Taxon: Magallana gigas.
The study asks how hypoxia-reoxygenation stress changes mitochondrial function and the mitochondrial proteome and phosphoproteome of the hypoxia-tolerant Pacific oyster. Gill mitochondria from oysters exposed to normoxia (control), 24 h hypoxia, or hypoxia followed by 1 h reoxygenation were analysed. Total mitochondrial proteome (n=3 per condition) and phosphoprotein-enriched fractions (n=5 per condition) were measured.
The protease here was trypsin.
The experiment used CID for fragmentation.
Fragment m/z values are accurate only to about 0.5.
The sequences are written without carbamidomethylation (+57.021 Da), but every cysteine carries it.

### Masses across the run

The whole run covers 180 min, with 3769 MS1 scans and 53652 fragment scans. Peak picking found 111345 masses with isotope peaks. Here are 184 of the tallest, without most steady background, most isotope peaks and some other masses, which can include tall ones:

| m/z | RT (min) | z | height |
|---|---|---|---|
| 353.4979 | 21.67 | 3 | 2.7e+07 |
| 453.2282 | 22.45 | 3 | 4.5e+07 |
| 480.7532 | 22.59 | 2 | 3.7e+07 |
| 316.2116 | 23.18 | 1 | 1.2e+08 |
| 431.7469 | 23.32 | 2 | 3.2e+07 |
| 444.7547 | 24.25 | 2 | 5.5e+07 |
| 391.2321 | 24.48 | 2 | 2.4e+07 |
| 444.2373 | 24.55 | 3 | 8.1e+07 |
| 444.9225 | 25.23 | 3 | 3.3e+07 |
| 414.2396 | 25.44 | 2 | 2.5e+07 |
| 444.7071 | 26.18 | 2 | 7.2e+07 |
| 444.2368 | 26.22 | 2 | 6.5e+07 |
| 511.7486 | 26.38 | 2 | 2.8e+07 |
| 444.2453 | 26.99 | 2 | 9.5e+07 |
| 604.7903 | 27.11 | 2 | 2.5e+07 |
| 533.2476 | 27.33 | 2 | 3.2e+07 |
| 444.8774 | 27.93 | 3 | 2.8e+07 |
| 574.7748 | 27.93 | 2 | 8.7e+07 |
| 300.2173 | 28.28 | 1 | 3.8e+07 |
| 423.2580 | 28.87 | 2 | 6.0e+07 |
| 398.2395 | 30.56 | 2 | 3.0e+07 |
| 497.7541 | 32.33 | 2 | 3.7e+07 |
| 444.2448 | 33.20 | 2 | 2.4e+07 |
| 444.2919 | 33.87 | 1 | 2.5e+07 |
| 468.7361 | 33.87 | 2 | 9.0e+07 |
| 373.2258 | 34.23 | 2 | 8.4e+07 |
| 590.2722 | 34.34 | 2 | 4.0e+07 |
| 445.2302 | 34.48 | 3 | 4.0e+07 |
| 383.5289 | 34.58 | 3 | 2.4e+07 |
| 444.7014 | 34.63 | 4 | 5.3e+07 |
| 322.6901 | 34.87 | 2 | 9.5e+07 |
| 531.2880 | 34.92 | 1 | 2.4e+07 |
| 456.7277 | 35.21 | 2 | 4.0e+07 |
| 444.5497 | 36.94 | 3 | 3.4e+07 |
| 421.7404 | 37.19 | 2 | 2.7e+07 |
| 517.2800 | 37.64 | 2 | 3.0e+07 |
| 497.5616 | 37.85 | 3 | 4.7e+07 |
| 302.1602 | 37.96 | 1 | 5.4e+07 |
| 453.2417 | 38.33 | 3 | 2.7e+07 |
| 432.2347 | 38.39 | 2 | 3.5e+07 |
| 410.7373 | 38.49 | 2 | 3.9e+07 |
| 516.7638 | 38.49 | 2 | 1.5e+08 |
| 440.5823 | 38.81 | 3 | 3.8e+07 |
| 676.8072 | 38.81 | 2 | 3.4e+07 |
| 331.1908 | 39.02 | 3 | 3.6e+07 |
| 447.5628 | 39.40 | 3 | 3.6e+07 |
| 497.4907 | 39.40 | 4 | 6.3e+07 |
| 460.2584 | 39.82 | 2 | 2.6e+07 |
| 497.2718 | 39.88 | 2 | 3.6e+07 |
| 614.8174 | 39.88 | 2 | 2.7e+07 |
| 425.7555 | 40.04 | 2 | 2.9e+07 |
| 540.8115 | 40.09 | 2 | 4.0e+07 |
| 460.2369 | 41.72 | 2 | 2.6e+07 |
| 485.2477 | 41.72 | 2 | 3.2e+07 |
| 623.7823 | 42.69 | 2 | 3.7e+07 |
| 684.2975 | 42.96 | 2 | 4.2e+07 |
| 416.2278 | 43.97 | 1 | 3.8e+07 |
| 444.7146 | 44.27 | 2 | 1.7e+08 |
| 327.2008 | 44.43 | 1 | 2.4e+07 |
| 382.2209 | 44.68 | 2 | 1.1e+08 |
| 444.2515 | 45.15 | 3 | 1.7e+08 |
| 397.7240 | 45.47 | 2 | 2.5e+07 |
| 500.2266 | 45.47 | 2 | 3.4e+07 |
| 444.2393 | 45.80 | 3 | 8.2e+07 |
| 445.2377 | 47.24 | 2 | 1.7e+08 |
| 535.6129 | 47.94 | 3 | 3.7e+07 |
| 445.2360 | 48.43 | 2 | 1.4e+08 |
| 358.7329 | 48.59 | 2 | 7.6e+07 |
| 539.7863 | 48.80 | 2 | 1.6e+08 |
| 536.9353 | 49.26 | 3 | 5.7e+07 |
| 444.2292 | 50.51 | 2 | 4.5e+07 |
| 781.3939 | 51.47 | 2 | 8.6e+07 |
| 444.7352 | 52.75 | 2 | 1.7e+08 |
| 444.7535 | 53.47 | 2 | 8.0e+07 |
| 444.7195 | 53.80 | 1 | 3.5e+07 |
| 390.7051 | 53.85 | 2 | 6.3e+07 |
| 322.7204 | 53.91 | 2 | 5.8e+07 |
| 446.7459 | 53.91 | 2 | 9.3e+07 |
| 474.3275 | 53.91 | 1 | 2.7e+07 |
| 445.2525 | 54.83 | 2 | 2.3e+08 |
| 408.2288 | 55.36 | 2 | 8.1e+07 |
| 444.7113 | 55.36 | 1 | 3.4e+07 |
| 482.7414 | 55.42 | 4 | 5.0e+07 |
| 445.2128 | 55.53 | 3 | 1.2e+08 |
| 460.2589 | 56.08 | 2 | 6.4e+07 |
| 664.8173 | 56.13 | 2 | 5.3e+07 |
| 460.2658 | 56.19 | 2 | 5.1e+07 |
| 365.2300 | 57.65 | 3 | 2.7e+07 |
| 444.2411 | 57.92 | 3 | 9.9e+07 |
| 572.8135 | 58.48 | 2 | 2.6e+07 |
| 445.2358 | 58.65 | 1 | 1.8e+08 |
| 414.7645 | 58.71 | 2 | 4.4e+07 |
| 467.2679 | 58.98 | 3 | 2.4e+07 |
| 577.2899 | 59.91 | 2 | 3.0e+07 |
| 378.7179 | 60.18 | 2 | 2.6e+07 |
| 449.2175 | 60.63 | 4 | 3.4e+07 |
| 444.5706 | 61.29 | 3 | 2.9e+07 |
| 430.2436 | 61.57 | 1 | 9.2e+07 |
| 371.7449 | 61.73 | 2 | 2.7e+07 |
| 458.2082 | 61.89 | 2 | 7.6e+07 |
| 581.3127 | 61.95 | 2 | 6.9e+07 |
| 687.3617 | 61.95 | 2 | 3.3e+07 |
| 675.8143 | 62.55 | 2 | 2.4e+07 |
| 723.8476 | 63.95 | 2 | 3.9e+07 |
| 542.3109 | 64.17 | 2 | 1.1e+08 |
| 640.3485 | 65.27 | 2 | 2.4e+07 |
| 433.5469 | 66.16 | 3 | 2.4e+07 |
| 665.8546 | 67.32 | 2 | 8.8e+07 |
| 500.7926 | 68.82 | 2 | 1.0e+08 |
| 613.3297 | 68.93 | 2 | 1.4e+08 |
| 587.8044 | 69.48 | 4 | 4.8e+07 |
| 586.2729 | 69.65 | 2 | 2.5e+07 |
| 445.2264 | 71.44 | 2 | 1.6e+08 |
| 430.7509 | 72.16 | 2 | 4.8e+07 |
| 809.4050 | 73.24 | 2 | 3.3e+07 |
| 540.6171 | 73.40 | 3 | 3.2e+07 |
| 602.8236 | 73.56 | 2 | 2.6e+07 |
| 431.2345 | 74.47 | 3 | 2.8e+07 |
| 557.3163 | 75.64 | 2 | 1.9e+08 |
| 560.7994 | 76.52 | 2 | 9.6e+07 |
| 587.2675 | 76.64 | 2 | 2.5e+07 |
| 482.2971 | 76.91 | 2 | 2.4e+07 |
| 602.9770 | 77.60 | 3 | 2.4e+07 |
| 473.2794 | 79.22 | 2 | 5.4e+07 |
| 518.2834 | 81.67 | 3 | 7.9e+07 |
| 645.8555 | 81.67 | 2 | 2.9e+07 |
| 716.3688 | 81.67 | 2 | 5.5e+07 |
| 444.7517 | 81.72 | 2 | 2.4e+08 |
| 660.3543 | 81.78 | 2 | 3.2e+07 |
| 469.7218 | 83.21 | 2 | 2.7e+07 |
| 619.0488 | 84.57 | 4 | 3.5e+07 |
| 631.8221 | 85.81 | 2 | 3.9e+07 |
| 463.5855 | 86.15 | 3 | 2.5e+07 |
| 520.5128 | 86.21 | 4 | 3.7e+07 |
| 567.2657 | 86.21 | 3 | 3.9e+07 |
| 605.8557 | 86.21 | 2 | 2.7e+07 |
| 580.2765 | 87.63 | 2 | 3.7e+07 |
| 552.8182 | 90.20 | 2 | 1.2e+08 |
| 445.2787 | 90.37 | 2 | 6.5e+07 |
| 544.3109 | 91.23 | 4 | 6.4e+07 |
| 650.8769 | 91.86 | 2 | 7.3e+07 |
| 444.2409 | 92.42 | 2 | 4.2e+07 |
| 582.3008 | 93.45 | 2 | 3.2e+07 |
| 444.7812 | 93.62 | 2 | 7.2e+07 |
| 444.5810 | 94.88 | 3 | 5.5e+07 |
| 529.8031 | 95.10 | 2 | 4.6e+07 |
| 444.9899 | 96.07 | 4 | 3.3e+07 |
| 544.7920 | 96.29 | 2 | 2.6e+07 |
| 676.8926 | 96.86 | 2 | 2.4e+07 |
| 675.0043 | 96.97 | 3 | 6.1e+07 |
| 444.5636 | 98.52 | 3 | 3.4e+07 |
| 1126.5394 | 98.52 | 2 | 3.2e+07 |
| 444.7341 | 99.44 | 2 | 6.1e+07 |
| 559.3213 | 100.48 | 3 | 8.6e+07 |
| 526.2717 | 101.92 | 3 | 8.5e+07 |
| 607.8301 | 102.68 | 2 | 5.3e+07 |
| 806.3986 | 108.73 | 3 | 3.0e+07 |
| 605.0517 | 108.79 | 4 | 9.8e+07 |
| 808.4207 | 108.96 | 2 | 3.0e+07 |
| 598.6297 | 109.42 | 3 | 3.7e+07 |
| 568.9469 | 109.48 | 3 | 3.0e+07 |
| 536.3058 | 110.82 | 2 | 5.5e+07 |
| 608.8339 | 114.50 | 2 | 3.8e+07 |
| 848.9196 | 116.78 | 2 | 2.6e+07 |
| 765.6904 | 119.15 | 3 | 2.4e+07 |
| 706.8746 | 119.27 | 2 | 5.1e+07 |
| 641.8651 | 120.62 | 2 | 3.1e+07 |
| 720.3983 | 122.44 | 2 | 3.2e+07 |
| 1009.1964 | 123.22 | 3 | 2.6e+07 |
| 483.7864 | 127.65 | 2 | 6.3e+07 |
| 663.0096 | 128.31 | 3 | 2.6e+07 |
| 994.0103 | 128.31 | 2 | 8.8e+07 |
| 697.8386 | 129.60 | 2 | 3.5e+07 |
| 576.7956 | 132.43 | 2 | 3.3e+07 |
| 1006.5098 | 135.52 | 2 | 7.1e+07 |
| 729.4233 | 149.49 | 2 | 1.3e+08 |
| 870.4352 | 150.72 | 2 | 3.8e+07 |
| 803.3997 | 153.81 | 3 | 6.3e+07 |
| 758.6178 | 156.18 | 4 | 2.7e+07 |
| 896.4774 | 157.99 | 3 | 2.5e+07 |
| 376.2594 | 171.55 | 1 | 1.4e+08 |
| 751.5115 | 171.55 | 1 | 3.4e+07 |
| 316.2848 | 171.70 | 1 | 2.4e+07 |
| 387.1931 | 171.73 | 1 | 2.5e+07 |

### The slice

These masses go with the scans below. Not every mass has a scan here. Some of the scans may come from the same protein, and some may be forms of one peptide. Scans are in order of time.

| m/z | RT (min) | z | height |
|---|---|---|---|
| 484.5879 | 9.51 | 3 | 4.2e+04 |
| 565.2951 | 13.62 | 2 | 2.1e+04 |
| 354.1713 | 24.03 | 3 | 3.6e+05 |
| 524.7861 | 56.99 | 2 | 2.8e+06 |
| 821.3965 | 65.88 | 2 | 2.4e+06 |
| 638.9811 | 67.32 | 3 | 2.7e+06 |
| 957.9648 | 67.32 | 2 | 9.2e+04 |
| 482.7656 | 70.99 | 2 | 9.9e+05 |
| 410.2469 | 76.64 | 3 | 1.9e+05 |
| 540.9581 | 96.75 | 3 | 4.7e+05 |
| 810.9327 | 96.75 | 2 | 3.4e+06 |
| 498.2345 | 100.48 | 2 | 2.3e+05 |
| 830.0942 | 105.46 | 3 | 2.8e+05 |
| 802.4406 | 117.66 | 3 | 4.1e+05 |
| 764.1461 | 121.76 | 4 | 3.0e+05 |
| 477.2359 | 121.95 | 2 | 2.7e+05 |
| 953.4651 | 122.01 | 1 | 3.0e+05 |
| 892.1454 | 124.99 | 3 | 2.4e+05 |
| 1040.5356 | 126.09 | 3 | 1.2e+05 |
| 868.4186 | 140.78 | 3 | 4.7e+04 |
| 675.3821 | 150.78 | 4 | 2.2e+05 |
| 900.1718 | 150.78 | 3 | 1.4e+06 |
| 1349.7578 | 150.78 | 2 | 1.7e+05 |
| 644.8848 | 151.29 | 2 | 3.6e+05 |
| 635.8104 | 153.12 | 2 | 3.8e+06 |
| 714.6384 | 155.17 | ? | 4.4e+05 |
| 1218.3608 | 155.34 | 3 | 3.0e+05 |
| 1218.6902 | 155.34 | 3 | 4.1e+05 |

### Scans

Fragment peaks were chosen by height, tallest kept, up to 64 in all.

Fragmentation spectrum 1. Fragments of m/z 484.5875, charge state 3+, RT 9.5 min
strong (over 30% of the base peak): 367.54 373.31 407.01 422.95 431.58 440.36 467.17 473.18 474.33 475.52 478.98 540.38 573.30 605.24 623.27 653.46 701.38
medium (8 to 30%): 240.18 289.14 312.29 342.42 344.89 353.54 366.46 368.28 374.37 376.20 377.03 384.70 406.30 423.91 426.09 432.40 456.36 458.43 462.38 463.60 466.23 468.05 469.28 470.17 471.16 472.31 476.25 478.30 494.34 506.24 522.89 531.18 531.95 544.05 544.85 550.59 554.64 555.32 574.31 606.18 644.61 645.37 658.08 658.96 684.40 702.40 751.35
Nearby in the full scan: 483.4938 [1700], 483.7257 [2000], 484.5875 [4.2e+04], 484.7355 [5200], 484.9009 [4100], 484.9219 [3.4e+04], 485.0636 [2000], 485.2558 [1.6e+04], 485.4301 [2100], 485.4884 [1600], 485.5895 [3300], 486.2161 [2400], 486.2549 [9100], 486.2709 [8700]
Putative peptide: HKEVEQQVTPEK
Match confidence: 99%
Peak assignments: 474.33 [y4] | 573.30 [y5] | 373.31 [y3] | 653.46 [b11++] | 701.38 [y6] | 440.36 [b7++] | 540.38 [b9++] | 623.27 [b5] | 555.32 [y5-H2O] | 574.31 [y5 M+1] | 376.20 [b6++] | 476.25 [b4-H2O] | 658.08 [y11++] | 312.29 [b5++] | 494.34 [b4] | 702.40 [y6 M+1] | 751.35 [b6] | 374.37 [y3 M+1]

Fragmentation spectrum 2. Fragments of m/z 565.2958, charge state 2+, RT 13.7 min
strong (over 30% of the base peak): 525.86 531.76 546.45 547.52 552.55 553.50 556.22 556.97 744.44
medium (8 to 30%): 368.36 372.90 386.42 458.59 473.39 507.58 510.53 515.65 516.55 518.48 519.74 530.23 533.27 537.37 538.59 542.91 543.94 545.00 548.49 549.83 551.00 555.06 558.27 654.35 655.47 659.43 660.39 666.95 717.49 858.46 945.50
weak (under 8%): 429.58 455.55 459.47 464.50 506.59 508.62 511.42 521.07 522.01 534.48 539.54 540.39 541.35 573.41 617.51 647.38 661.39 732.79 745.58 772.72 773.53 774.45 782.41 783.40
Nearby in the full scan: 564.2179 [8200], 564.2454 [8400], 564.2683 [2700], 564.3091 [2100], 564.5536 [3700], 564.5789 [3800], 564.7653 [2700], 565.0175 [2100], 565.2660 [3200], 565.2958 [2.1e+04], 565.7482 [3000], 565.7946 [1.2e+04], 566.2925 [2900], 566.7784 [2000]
Putative peptide: LASNPNPTTSK
Match confidence: 99%
Peak assignments: 556.22 [parent-H2O++] | 744.44 [y7] | 945.50 [y9] | 533.27 [y5] | 473.39 [y9++] | 372.90 [y7++] | 858.46 [y8] | 386.42 [b4] | 368.36 [b4-H2O] | 745.58 [y7 M+1] | 647.38 [y6]

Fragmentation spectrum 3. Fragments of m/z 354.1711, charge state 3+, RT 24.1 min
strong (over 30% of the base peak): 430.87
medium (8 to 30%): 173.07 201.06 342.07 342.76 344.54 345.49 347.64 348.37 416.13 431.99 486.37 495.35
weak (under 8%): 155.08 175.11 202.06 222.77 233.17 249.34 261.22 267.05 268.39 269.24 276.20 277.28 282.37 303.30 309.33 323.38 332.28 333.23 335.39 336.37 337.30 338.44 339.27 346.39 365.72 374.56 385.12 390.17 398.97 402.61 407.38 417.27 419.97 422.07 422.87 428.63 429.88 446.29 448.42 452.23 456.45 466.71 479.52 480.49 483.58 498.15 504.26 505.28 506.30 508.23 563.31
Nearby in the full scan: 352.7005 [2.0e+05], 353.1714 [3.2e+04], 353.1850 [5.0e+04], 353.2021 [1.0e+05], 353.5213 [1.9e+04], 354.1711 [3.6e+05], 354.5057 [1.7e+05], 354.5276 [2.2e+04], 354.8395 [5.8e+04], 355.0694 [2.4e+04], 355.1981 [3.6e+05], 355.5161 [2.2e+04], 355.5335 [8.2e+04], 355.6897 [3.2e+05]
Putative peptide: AECHFIQR
Match confidence: 99%
Peak assignments: 430.87 [y6++] | 495.35 [y7++] | 173.07 [a2] | 201.06 [b2] | 486.37 [y7-H2O++] | 348.37 [parent-H2O+++] | 416.13 [y3] | 303.30 [y2] | 417.27 [y3 M+1]

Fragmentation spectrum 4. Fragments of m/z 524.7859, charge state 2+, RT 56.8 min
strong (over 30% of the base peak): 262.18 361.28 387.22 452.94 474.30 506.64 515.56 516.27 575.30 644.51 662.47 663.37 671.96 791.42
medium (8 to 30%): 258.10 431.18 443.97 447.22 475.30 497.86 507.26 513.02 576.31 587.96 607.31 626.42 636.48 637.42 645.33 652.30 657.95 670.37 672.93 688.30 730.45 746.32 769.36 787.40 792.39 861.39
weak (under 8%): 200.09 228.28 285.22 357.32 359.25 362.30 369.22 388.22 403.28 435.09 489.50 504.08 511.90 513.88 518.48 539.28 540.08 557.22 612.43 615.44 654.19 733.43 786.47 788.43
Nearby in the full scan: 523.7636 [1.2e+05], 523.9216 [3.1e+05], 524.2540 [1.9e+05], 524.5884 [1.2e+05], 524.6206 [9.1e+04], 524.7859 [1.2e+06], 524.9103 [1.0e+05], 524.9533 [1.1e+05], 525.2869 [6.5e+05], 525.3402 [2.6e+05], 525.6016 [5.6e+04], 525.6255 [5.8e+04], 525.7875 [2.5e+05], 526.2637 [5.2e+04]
Putative peptide: SGLESTLVSR
Match confidence: 99%
Peak assignments: 662.47 [y6] | 516.27 [parent-H2O++] | 791.42 [y7] | 361.28 [y3] | 474.30 [y4] | 452.94 [y8++] | 575.30 [y5 or b6] | 663.37 [y6 M+1] | 262.18 [y2] | 387.22 [b4] | 787.40 [b8] | 792.39 [y7 M+1] | 688.30 [b7] | 258.10 [b3] | 670.37 [b7-H2O] | 769.36 [b8-H2O] | 475.30 [y4 M+1] | 362.30 [y3 M+1] | 359.25 [a4] | 788.43 [b8 M+1] | 388.22 [b4 M+1] | 369.22 [b4-H2O]

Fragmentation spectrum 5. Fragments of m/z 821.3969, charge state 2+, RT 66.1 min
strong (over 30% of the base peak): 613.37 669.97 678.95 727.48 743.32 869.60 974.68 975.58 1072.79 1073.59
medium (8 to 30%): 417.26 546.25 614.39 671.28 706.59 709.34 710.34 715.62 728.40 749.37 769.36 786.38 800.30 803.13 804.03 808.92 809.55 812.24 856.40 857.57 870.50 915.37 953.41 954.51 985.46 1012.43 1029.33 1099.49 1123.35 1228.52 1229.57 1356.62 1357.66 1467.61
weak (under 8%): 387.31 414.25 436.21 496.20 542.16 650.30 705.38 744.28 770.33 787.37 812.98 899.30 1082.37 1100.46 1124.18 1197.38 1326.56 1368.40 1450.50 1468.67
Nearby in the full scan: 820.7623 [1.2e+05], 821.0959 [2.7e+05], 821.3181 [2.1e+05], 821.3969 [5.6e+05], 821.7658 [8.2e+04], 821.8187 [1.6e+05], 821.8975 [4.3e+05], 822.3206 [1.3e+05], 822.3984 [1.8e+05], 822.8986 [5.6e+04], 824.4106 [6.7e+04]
Putative peptide: WVQENEENPELVR
Match confidence: 99%
Peak assignments: 613.37 [y5] | 669.97 [y11-H2O++] | 678.95 [y11++] | 727.48 [y6] | 856.40 [y7] | 1228.52 [y10] | 709.34 [y6-H2O] | 614.39 [y5 M+1] | 1099.49 [y9] | 1029.33 [b8] | 1356.62 [y11] | 985.46 [y8] | 812.24 [parent-H2O++] | 1229.57 [y10 M+1] | 915.37 [b7] | 1357.66 [y11 M+1] | 728.40 [y6 M+1] | 769.36 [b6-NH3] | 857.57 [y7 M+1] | 1012.43 [b8-NH3] | 1467.61 [b12] | 786.38 [b6] | 414.25 [b3] | 1100.46 [y9 M+1] | 1468.67 [b12 M+1] | 1450.50 [b12-NH3] | 387.31 [y3] | 770.33 [b6-NH3 M+1]

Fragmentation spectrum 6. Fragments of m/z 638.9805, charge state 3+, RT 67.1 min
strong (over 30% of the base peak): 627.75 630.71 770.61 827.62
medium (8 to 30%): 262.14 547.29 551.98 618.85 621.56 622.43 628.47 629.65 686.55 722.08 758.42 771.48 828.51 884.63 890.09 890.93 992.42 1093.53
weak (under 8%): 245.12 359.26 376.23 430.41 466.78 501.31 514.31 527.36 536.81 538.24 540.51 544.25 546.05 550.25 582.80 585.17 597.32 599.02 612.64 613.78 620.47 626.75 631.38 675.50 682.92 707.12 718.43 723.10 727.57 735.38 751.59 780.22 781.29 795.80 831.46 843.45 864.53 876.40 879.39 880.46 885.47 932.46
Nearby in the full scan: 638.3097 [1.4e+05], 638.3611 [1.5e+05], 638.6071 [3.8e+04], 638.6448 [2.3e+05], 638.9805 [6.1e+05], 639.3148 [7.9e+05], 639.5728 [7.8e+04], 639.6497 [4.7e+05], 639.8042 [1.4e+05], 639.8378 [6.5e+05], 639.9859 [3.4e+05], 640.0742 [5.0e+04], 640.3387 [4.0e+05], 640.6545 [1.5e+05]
Putative peptide: FNNPAIADLSDENRPNK
Match confidence: 99%
Peak assignments: 770.61 [y14++] | 827.62 [y15++] | 628.47 [y5] | 262.14 [b2] | 884.63 [y16++] | 629.65 [y5 M+1] | 722.08 [y13++] | 686.55 [y12++] | 551.98 [y15+++] | 514.31 [y4] | 376.23 [b3] | 536.81 [y9++] | 245.12 [b2-NH3] | 544.25 [b5] | 843.45 [b8]

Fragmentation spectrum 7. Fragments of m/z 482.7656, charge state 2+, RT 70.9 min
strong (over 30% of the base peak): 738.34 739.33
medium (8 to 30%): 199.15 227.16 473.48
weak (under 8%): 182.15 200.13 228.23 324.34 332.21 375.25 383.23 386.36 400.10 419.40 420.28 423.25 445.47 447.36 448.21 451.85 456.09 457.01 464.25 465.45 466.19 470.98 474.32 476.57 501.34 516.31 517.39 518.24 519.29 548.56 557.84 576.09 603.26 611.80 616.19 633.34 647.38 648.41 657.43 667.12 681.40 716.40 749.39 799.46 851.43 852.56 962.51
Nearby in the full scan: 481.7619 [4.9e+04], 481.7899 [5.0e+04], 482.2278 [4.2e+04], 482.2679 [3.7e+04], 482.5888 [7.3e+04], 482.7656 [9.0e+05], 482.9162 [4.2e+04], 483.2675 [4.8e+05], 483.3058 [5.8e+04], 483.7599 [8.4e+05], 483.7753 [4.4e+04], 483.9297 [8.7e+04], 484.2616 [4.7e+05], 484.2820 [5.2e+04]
Putative peptide: LIGYWNAK
Match confidence: 99%
Peak assignments: 738.34 [y6] | 739.33 [y6 M+1] | 199.15 [a2] | 227.16 [b2] | 473.48 [parent-H2O++] | 518.24 [y4] | 332.21 [y3] | 447.36 [b4] | 681.40 [y5] | 519.29 [y4 M+1]

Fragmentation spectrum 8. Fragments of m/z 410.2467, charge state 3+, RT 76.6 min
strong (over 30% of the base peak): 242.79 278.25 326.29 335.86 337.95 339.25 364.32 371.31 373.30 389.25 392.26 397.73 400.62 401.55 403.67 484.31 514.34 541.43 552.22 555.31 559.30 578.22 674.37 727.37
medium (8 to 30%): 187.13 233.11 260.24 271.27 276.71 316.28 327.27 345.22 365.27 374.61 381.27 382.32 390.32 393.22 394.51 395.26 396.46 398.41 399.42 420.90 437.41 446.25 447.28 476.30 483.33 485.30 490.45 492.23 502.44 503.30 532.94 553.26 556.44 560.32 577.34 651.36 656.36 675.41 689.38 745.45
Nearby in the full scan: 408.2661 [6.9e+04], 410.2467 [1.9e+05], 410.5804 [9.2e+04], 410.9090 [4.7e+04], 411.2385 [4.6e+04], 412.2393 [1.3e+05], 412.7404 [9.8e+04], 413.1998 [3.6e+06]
Putative peptide: RTLLADGLELK
Match confidence: 99%
Peak assignments: 484.31 [b4] | 337.95 [y6++] | 364.32 [b7++] | 278.25 [b5++] | 373.30 [y7++] | 559.30 [y5] | 371.31 [b3] | 389.25 [y3] | 674.37 [y6] | 727.37 [b7] | 555.31 [b5] | 335.86 [b6++] | 242.79 [b4++] | 532.94 [b10-H2O++] | 420.90 [b8++ or y8-H2O++] | 502.44 [y4] | 745.45 [y7] | 556.44 [b5 M+1] | 260.24 [y2] | 675.41 [y6 M+1] | 560.32 [y5 M+1]

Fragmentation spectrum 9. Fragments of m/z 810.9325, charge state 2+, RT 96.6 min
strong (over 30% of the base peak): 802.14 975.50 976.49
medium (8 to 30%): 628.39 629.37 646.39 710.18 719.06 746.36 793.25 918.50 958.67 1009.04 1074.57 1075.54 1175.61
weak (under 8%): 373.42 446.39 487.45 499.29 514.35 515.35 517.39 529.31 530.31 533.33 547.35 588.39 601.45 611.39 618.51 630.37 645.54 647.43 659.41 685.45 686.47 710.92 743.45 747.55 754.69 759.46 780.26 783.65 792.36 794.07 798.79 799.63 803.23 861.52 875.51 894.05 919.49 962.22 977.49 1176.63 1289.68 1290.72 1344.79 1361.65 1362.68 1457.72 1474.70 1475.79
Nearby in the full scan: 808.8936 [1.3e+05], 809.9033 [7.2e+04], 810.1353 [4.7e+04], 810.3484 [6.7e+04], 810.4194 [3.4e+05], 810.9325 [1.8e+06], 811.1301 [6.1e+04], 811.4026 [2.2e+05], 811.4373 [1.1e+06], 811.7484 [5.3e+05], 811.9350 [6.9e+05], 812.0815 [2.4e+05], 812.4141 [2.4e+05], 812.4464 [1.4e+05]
Putative peptide: LAFNTVGGDSATNILK
Match confidence: 99%
Peak assignments: 975.50 [y10] | 802.14 [parent-H2O++] | 976.49 [y10 M+1] | 1074.57 [y11] | 918.50 [y9] | 628.39 [b6-H2O] | 719.06 [y14++] | 646.39 [b6] | 746.36 [y7] | 1075.54 [y11 M+1] | 1175.61 [y12] | 686.47 [b7-NH3] | 919.49 [y9 M+1] | 588.39 [y5] | 861.52 [y8] | 1289.68 [y13] | 1176.63 [y12 M+1] | 1361.65 [b14] | 547.35 [b5] | 659.41 [y6] | 1474.70 [b15] | 529.31 [b5-H2O] | 487.45 [y4] | 685.45 [b7-H2O] | 1362.68 [b14 M+1] | 1475.79 [b15 M+1] | 875.51 [b9] | 743.45 [b8-NH3] | 647.43 [b6 M+1] | 1290.72 [y13 M+1] | 1457.72 [b15-NH3] | 747.55 [y7 M+1] | 645.54 [y13++] | 373.42 [y3] | 446.39 [b4]

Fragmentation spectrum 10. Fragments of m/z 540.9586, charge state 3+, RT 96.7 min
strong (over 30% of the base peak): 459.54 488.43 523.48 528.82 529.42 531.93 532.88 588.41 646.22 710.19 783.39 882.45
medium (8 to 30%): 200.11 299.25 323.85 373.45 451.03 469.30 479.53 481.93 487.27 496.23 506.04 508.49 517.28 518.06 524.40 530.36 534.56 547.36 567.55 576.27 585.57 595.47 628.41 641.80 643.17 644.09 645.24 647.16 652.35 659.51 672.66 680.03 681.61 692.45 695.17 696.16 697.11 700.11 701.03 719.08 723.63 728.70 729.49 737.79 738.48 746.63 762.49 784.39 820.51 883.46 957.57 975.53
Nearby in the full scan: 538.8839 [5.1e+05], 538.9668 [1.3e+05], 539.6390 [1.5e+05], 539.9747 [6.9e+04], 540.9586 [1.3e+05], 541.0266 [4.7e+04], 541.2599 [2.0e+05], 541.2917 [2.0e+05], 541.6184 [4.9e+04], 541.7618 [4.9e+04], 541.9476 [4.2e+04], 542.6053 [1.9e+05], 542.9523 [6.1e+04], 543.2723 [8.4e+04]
The same neutral mass as scan 9, at another charge and at about the same time. Shared peaks include that scan's b6, y3, y4, y5, y6, y7, y10 and y14++.
Putative peptide: LAFNTVGGDSATNILK
Match confidence: 99%
Peak assignments: 646.22 [b6] | 459.54 [y9++] | 488.43 [y10++] | 588.41 [y5] | 681.61 [b14++] | 737.79 [b15++] | 481.93 [b10++] | 487.27 [y4] | 719.08 [y14++] | 647.16 [b6 M+1] | 659.51 [y6] | 975.53 [y10] | 628.41 [b6-H2O] | 746.63 [y7] | 547.36 [b5] | 517.28 [b11++] | 469.30 [y4-H2O] | 373.45 [y3]

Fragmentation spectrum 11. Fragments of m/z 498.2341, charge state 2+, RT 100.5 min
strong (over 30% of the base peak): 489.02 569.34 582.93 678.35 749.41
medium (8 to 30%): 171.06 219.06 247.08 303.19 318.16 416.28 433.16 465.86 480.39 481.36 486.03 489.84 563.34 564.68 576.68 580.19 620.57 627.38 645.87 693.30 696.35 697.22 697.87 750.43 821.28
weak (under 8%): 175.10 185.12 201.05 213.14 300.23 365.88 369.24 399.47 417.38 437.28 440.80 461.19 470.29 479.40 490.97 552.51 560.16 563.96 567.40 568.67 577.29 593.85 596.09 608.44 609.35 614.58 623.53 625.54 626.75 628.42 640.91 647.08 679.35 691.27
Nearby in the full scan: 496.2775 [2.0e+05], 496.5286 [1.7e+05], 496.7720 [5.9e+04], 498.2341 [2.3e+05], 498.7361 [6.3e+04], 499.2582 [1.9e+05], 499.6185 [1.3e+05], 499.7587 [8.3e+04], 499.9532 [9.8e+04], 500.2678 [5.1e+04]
Putative peptide: DMADFLQR
Match confidence: 99%
Peak assignments: 749.41 [y6] | 678.35 [y5] | 489.02 [parent-H2O++] | 247.08 [b2] | 219.06 [a2] | 563.34 [y4] | 750.43 [y6 M+1] | 416.28 [y3] | 318.16 [b3] | 433.16 [b4] | 580.19 [b5] | 693.30 [b6] | 303.19 [y2] | 821.28 [b7] | 300.23 [b3-H2O] | 679.35 [y5 M+1] | 440.80 [y7++] | 175.10 [y1] | 417.38 [y3 M+1]

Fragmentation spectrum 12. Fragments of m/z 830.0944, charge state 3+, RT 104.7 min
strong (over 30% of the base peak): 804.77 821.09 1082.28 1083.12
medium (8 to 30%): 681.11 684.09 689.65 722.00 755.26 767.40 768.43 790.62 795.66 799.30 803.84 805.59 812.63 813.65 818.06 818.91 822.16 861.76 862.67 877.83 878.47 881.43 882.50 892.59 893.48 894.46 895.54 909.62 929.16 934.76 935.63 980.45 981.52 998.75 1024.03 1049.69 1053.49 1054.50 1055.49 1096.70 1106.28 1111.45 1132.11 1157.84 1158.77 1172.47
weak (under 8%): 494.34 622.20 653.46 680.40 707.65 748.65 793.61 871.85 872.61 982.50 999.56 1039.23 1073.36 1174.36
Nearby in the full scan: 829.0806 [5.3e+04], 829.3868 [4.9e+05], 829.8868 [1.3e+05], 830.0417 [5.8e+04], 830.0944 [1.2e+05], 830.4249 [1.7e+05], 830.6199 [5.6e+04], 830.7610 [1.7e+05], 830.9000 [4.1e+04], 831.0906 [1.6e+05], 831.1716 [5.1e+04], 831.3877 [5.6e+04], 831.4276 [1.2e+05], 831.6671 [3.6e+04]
Putative peptide: KVPNDVPAISAATIMVNPCTAYR
Match confidence: 90%
Peak assignments: 1082.28 [y20++] | 804.77 [b16++] | 881.43 [y7] | 767.40 [y6] | 861.76 [b17++] | 980.45 [y8] | 1157.84 [b22++] | 882.50 [y7 M+1] | 1111.45 [y9] | 689.65 [b14++] | 795.66 [b16-H2O++] | 981.52 [y8 M+1] | 680.40 [b14-H2O++] | 653.46 [b6]

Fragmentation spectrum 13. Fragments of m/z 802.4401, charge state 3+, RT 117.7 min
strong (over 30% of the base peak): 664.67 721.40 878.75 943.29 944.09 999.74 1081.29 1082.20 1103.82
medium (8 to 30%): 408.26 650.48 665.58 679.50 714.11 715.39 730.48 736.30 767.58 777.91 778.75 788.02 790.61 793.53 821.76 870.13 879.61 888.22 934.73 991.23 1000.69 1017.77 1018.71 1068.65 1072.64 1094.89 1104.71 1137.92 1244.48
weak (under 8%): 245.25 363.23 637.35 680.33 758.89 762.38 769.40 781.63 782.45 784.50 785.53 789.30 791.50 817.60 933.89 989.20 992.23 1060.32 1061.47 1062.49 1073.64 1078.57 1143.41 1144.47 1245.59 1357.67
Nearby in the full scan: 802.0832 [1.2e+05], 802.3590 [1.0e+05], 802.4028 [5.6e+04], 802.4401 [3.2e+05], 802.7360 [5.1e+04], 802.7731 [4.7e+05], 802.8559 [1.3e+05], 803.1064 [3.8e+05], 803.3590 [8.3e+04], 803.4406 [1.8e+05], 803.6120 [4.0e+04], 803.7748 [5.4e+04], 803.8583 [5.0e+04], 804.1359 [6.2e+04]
Putative peptide: MLYLENSQVPTALKETEVLVK
Match confidence: 99%
Peak assignments: 1081.29 [y19++] | 943.29 [y17++] | 999.74 [y18++] | 664.67 [y12++] | 878.75 [y16++] | 721.40 [y19+++] | 821.76 [y15++] | 408.26 [b3] | 736.30 [a6] | 714.11 [y13++] | 1137.92 [y20++] | 777.91 [y14++] | 650.48 [b5] | 1078.57 [b9] | 1061.47 [b9-NH3] | 758.89 [y20+++] | 817.60 [y7] | 1062.49 [b9-NH3 M+1] | 245.25 [b2]

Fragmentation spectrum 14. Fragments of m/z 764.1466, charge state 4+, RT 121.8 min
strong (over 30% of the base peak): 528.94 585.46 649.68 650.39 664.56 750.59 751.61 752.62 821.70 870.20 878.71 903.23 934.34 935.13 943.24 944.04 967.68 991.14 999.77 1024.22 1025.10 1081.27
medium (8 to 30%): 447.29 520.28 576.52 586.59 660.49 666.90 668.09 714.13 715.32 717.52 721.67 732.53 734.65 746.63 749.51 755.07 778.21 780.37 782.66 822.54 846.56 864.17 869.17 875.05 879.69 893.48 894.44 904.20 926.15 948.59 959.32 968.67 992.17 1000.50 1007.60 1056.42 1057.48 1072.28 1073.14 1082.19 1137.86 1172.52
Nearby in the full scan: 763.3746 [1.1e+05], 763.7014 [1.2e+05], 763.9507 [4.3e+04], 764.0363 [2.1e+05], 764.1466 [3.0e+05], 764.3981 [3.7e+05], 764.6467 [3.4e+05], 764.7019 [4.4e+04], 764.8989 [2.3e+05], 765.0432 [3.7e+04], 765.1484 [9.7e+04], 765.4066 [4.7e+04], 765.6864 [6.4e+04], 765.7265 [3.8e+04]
Relative to scan 13, the neutral mass is about 648.26 Da heavier. The peaks in common include that scan's y12++, y13++, y14++, y15++, y16++, y17++, y19++ and y20++. Shifted by that mass: that scan's b2 to 893.48 (b9 here), b3 to 1056.42 (b10 here).
Putative peptide: GHGDPNAMLYLENSQVPTALKETEVLVK
Match confidence: 90%
Peak assignments: 943.24 [y17++] | 878.71 [y16++] | 999.77 [y18++ or y27+++] | 585.46 [b11++] | 528.94 [b10++] | 821.70 [y15++] | 1081.27 [y19++] | 664.56 [y12++] | 750.59 [b14++] | 893.48 [b9] | 864.17 [b16++ or y23+++] | 714.13 [y13++] | 666.90 [y18+++] | 447.29 [b9++] | 778.21 [y14++] | 780.37 [b8] | 1056.42 [b10] | 894.44 [b9 M+1] | 1137.86 [y20++] | 1057.48 [b10 M+1]

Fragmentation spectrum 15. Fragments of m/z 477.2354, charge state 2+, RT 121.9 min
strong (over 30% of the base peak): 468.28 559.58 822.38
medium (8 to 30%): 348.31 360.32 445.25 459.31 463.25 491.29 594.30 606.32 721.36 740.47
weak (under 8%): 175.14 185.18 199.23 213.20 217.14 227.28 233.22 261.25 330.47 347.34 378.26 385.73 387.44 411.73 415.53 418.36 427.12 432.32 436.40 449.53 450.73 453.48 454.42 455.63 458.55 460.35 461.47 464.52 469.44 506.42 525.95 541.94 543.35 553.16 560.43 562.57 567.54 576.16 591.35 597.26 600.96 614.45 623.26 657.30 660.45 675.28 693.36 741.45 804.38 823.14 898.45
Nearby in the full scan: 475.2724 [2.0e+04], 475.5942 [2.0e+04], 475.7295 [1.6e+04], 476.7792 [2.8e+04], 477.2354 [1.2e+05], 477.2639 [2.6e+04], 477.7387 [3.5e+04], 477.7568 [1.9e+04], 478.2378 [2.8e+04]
Putative peptide: IFVMDDTL
Match confidence: 99%
Peak assignments: 468.28 [parent-H2O++] | 822.38 [b7] | 463.25 [y4] | 491.29 [b4] | 606.32 [b5] | 445.25 [y4-H2O] | 360.32 [b3] | 348.31 [y3] | 721.36 [b6] | 594.30 [y5] | 804.38 [b7-H2O] | 261.25 [b2] | 675.28 [y6-H2O]

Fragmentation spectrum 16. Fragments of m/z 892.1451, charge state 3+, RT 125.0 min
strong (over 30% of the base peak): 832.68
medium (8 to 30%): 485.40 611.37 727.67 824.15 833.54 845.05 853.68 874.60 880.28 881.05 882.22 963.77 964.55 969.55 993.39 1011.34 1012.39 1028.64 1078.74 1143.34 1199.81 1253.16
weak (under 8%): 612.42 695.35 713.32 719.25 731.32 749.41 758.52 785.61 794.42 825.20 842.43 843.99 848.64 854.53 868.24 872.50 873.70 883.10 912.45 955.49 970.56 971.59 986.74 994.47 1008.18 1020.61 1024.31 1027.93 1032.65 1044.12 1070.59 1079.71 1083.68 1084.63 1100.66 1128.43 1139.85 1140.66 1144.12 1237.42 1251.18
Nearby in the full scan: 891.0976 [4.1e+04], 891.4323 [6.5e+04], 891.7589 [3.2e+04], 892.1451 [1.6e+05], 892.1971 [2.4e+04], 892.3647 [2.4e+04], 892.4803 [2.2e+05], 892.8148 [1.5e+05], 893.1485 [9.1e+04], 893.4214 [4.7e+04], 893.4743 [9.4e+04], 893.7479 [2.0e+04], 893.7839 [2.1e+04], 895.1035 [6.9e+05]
Putative peptide: EFIETEYVPIKQNNPNFPVLIR[+14.0157]
Match confidence: 85%
Peak assignments: 832.68 [y14++] | 963.77 [y16++] | 882.22 [y15++] | 1078.74 [y18++] | 969.55 [y8] | 1011.34 [b8] | 1143.34 [y19++] | 853.68 [b14++] | 993.39 [b8-H2O] | 727.67 [y12++] | 611.37 [y5] | 1012.39 [b8 M+1] | 1199.81 [y20++] | 485.40 [y8++ or y12+++] | 970.56 [y8 M+1] | 1032.65 [b17++] | 994.47 [b8-H2O M+1] | 731.32 [b6-H2O] | 612.42 [y5 M+1] | 749.41 [b6] | 758.52 [y6] | 912.45 [b7] | 872.50 [y7] | 1083.68 [y9]

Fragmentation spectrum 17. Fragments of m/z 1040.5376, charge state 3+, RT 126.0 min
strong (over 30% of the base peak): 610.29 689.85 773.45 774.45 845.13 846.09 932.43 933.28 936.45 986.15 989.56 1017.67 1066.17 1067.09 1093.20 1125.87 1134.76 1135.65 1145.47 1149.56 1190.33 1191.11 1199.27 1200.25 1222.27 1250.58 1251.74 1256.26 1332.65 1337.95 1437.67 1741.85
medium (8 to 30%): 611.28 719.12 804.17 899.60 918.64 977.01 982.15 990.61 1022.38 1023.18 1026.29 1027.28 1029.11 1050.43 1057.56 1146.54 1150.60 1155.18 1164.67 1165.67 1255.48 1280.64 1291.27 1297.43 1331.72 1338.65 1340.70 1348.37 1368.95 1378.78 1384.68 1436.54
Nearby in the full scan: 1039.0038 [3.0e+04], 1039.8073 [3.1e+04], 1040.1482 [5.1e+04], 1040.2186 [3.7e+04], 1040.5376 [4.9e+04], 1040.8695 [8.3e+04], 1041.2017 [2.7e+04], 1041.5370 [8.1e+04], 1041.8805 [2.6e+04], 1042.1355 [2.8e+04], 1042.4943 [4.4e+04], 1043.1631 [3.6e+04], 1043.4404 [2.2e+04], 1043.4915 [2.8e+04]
Putative peptide: [-17.0265]-QVLTNAIEHPANLELDKTVNYPDDVLSK
Match confidence: 99%
Peak assignments: 610.29 [b6] | 1134.76 [y20++] | 1199.27 [y21++] | 1066.17 [y19++] | 773.45 [y7] | 1337.95 [b24++] | 1250.58 [y11] | 989.56 [b9] | 936.45 [y8] | 1017.67 [y18++] | 1149.56 [y10] | 986.15 [b18++] | 1251.74 [y11 M+1] | 774.45 [y7 M+1] | 1741.85 [b16] | 689.85 [y12++] | 1348.37 [y24++] | 1255.48 [y22++] | 982.15 [y17++] | 1150.60 [y10 M+1] | 804.17 [y14++] | 611.28 [b6 M+1] | 1050.43 [y9] | 977.01 [b18-H2O++] | 990.61 [b9 M+1] | 1291.27 [y23++] | 1384.68 [b13] | 1378.78 [y12]

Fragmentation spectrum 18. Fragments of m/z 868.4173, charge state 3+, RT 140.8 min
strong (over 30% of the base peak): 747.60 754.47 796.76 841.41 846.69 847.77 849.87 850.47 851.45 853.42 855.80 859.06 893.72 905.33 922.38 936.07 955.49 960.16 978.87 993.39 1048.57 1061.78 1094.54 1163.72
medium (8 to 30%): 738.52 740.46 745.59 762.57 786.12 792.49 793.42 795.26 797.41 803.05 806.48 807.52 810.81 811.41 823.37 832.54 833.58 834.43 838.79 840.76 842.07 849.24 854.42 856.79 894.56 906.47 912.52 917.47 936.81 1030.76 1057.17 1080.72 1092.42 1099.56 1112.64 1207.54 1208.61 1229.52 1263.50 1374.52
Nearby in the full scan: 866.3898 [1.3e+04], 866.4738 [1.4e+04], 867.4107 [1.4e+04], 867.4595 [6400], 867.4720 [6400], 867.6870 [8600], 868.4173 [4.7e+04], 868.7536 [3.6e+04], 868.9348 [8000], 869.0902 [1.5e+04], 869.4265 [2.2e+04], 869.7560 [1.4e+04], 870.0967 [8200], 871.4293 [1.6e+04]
Putative peptide: YVVEGN[+0.9840]GNAPNFFTVADNGQTFLK
Match confidence: 70%
Other contenders: YVVEGNGN[+0.9840]APNFFTVADNGQTFLK (prob. 15%)
Peak assignments (first sequence): 993.39 [y9] | 905.33 [b9] | 922.38 [y8] | 841.41 [b16++] | 1048.57 [b20++] | 849.87 [y15++] | 1057.17 [y20++] | 906.47 [b9 M+1] | 1263.50 [b12] | 1092.42 [y10]

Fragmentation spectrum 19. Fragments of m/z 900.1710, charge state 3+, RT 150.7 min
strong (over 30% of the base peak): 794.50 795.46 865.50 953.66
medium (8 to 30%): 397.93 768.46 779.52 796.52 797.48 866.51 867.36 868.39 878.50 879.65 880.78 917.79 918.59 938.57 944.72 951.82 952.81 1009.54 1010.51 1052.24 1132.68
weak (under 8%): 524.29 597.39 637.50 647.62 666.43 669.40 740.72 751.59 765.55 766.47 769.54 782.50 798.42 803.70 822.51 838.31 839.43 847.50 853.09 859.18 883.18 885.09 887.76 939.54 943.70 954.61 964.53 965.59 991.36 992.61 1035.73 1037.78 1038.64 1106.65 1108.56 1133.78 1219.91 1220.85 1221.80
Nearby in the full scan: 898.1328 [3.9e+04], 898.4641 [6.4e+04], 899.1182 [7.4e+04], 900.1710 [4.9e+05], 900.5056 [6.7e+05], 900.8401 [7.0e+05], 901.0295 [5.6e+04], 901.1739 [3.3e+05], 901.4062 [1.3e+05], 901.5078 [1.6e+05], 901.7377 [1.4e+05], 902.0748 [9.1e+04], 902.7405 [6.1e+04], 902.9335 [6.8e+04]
Putative peptide: ELLQLSIVPILNTNDAVAPPPQIDK
Match confidence: 90%
Peak assignments: 794.50 [y7] | 795.46 [y7 M+1] | 865.50 [y8] | 866.51 [y8 M+1] | 951.82 [y18++] | 878.50 [b8-H2O] | 1132.68 [y11-H2O] | 879.65 [b8-H2O M+1] | 917.79 [b17++] | 868.39 [b16++] | 779.52 [b7-H2O] | 397.93 [y7++] | 964.53 [y9] | 666.43 [b6-H2O] | 1133.78 [y11-H2O M+1] | 597.39 [b5] | 1035.73 [y10] | 1106.65 [b10] | 847.50 [y8-H2O]

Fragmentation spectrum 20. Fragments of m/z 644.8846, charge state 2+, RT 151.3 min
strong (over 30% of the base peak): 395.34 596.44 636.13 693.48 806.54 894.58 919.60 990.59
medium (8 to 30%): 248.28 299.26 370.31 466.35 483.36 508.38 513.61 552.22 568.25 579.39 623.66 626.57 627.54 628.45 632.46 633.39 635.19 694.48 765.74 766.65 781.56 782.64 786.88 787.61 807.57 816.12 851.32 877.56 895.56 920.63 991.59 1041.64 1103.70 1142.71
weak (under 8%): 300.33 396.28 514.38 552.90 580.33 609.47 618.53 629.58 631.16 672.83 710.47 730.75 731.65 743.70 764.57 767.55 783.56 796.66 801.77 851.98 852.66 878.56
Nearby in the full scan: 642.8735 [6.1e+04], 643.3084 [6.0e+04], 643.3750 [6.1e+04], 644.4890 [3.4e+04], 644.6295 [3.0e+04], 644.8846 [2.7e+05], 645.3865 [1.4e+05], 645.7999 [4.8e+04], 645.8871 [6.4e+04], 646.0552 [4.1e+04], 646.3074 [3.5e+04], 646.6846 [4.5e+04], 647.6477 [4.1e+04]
Putative peptide: NALALLNALFTK
Match confidence: 99%
Peak assignments: 636.13 [parent-H2O++] | 395.34 [y3] | 894.58 [b9] | 990.59 [y9] | 919.60 [y8] | 806.54 [y7] | 693.48 [y6] | 596.44 [b6] | 895.56 [b9 M+1] | 877.56 [b9-NH3] | 299.26 [b3] | 483.36 [b5] | 579.39 [y5] | 781.56 [b8] | 991.59 [y9 M+1] | 508.38 [y4] | 1103.70 [y10] | 370.31 [b4] | 1041.64 [b10] | 920.63 [y8 M+1] | 1142.71 [b11] | 694.48 [y6 M+1] | 807.57 [y7 M+1] | 466.35 [b5-NH3] | 248.28 [y2] | 710.47 [b7] | 878.56 [b9-NH3 M+1] | 764.57 [b8-NH3] | 396.28 [y3 M+1] | 580.33 [y5 M+1]

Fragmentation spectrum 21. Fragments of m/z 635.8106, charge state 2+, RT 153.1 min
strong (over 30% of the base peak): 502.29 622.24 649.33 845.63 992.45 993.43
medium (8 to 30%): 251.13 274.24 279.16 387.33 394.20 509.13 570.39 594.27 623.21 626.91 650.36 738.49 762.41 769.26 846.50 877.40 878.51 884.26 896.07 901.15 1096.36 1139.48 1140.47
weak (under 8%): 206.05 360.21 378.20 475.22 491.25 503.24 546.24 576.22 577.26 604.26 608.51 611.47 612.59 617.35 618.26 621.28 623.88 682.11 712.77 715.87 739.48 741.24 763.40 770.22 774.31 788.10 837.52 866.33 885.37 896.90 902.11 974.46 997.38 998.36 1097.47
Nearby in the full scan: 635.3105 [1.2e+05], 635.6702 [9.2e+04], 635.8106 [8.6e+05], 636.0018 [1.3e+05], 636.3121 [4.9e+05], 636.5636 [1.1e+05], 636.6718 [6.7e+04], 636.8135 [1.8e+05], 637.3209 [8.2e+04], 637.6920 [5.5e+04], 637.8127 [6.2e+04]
Putative peptide: MFDDLFDLVR
Match confidence: 99%
Peak assignments: 992.45 [y8] | 649.33 [y5] | 993.43 [y8 M+1] | 502.29 [y4] | 622.24 [b5] | 626.91 [parent-H2O++] | 251.13 [a2] | 877.40 [y7] | 650.36 [y5 M+1] | 762.41 [y6] | 279.16 [b2] | 769.26 [b6] | 1139.48 [y9] | 509.13 [b4] | 1096.36 [b9] | 878.51 [y7 M+1] | 570.39 [y9++] | 387.33 [y3] | 394.20 [b3] | 1140.47 [y9 M+1] | 274.24 [y2] | 623.21 [b5 M+1] | 594.27 [a5] | 884.26 [b7] | 503.24 [y4 M+1] | 997.38 [b8] | 763.40 [y6 M+1] | 604.26 [b5-H2O] | 770.22 [b6 M+1] | 1097.47 [b9 M+1] | 998.36 [b8 M+1] | 491.25 [b4-H2O] | 741.24 [a6] | 885.37 [b7 M+1] | 866.33 [b7-H2O] | 974.46 [y8-H2O]

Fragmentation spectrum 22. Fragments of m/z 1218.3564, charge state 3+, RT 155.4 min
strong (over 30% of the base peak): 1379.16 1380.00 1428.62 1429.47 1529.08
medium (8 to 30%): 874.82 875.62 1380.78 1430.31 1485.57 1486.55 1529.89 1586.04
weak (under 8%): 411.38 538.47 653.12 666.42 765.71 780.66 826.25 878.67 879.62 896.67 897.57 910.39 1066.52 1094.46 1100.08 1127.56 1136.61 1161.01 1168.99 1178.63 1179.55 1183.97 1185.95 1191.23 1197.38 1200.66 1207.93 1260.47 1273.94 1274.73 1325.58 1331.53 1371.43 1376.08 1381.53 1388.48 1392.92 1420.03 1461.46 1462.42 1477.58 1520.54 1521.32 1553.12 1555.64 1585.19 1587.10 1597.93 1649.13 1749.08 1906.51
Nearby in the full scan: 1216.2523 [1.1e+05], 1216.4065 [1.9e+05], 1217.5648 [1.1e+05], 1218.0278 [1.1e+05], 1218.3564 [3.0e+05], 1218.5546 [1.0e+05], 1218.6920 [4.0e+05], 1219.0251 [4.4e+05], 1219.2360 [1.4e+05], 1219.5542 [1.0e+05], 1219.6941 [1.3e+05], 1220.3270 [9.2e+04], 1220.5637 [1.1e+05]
Putative peptide: ELLQLSIVPILNTNDAVAPPPQIDKDLQ[+0.9840]GVISLK
Match confidence: 35%
Other contenders: ELLQLSIVPILNTNDAVAPPPQ[+0.9840]IDKDLQGVISLK (prob. 35%)
Peak assignments (first sequence): 1379.16 [y26++] | 1529.08 [y29++] | 1428.62 [y27++] | 1485.57 [y28++] | 874.82 [y16++] | 1749.08 [y16] | 878.67 [b8-H2O] | 896.67 [b8] | 666.42 [b6-H2O]

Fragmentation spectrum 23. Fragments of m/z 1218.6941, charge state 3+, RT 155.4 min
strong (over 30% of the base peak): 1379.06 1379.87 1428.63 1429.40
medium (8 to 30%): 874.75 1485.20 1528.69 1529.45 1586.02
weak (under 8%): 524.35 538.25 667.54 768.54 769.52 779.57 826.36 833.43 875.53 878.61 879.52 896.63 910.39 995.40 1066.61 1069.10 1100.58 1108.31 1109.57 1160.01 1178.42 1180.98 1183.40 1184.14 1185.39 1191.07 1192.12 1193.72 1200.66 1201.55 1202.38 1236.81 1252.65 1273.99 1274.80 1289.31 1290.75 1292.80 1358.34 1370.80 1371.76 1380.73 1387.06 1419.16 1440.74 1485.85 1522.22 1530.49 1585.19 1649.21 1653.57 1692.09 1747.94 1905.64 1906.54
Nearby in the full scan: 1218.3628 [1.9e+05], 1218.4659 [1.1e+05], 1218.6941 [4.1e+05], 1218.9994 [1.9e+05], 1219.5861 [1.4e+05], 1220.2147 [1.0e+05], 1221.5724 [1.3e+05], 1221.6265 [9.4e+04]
Putative peptide: ELLQLSIVPILNTNDAVAPPPQIDKDLQGVISLK as its M+2 isotope
Match confidence: 65%
Other contenders: ELLQLSIVPILN[+0.9840]TNDAVAPPPQIDKDLQGVISLK as its M+1 isotope (prob. 20%)
Peak assignments (first sequence): 1379.06 [y26++] | 1428.63 [y27++] | 1528.69 [y29++] | 874.75 [y16++] | 1485.20 [y28++] | 1585.19 [y30++] | 896.63 [b8] | 878.61 [b8-H2O] | 1273.99 [y24++] | 779.57 [b7-H2O] | 1747.94 [y16] | 1109.57 [y21++] | 1649.21 [y31++] | 1653.57 [b31++]

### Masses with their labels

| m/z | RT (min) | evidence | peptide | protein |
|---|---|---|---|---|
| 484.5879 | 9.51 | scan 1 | HKEVEQQVTPEK | ELMO domain-containing protein (A0A8W8JMF7) |
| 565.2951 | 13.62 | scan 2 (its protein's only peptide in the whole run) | LASNPNPTTSK | ADP-ribosyl cyclase/cyclic ADP-ribose hydrolase (A0A8W8K5V8) (rests on one peptide) |
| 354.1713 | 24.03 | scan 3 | AECHFIQR | Mitochondria-eating protein (A0A8W8KW81) |
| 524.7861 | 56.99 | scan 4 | SGLESTLVSR | Delta-1-pyrroline-5-carboxylate synthase (A0A8W8IKS0) |
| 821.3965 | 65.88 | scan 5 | WVQENEENPELVR | Enoyl-[acyl-carrier-protein] reductase, mitochondrial (A0A8W8JBB1) |
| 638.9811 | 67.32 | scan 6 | FNNPAIADLSDENRPNK | Mitochondria-eating protein (A0A8W8KW81) |
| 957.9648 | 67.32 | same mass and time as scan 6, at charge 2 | FNNPAIADLSDENRPNK | Mitochondria-eating protein (A0A8W8KW81) |
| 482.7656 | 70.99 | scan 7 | LIGYWNAK | Enoyl-[acyl-carrier-protein] reductase, mitochondrial (A0A8W8JBB1) |
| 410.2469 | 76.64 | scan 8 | RTLLADGLELK | Delta-1-pyrroline-5-carboxylate synthase (A0A8W8IKS0) |
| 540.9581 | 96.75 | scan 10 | LAFNTVGGDSATNILK | Enoyl-[acyl-carrier-protein] reductase, mitochondrial (A0A8W8JBB1) |
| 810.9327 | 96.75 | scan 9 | LAFNTVGGDSATNILK | Enoyl-[acyl-carrier-protein] reductase, mitochondrial (A0A8W8JBB1) |
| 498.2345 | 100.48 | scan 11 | DMADFLQR | Cation efflux protein transmembrane domain-containing protein (A0A8W8KTM0) |
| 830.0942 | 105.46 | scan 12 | KVPNDVPAISAATIMVNPCTAYR | Enoyl-[acyl-carrier-protein] reductase, mitochondrial (A0A8W8JBB1) |
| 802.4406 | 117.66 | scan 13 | MLYLENSQVPTALKETEVLVK | Enoyl-[acyl-carrier-protein] reductase, mitochondrial (A0A8W8JBB1) |
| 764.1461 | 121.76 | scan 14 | GHGDPNAMLYLENSQVPTALKETEVLVK | Enoyl-[acyl-carrier-protein] reductase, mitochondrial (A0A8W8JBB1) |
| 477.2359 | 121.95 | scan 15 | IFVMDDTL | Enoyl-[acyl-carrier-protein] reductase, mitochondrial (A0A8W8JBB1) |
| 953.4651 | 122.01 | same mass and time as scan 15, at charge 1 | IFVMDDTL | Enoyl-[acyl-carrier-protein] reductase, mitochondrial (A0A8W8JBB1) |
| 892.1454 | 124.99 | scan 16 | EFIETEYVPIKQNNPNFPVLIR[+14.0157] | NADH dehydrogenase [ubiquinone] 1 alpha subcomplex subunit 2 (A0A8W8LC85) |
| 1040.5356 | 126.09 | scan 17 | [-17.0265]-QVLTNAIEHPANLELDKTVNYPDDVLSK | Mitochondria-eating protein (A0A8W8KW81) |
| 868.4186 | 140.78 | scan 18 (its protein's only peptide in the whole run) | YVVEGN[+0.9840]GNAPNFFTVADNGQTFLK (site uncertain) | Cadherin domain-containing protein (A0A8W8I323) (rests on one peptide) |
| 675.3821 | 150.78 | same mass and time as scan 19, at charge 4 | ELLQLSIVPILNTNDAVAPPPQIDK | Delta-1-pyrroline-5-carboxylate synthase (A0A8W8IKS0) |
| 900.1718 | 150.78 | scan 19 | ELLQLSIVPILNTNDAVAPPPQIDK | Delta-1-pyrroline-5-carboxylate synthase (A0A8W8IKS0) |
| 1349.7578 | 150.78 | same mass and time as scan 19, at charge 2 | ELLQLSIVPILNTNDAVAPPPQIDK | Delta-1-pyrroline-5-carboxylate synthase (A0A8W8IKS0) |
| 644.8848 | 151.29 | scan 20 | NALALLNALFTK | ELMO domain-containing protein (A0A8W8JMF7) |
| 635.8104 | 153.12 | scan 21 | MFDDLFDLVR | Enoyl-[acyl-carrier-protein] reductase, mitochondrial (A0A8W8JBB1) |
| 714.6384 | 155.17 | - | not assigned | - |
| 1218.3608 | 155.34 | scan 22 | ELLQLSIVPILNTNDAVAPPPQIDKDLQ[+0.9840]GVISLK (only a guess) | Delta-1-pyrroline-5-carboxylate synthase (A0A8W8IKS0), if the peptide is right |
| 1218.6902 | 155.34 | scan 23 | ELLQLSIVPILNTNDAVAPPPQIDKDLQGVISLK as its M+2 isotope (uncertain) | Delta-1-pyrroline-5-carboxylate synthase (A0A8W8IKS0) |

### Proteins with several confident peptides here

- Scans 1 and 20: 2 peptides of ELMO domain-containing protein (A0A8W8JMF7, Magallana gigas). These scans cover residues 223-234 and 247-258 of its 740 residues.
- Scans 3, 6 and 17: 3 peptides of Mitochondria-eating protein (A0A8W8KW81, Magallana gigas). These scans cover residues 547-563, 616-643 and 677-684 of its 751 residues.
- Scans 4, 8, 19 and 23: 4 peptides of Delta-1-pyrroline-5-carboxylate synthase (A0A8W8IKS0, Magallana gigas). These scans cover residues 217-250, 420-429 and 461-471 of its 808 residues. Scan 22 may belong here too.
- Scans 5, 7, 9, 10, 12, 13, 14, 15 and 21: 8 peptides of Enoyl-[acyl-carrier-protein] reductase, mitochondrial (A0A8W8JBB1, Magallana gigas). These scans cover residues 4-31, 106-128, 215-230, 263-293 and 327-334 of its 334 residues.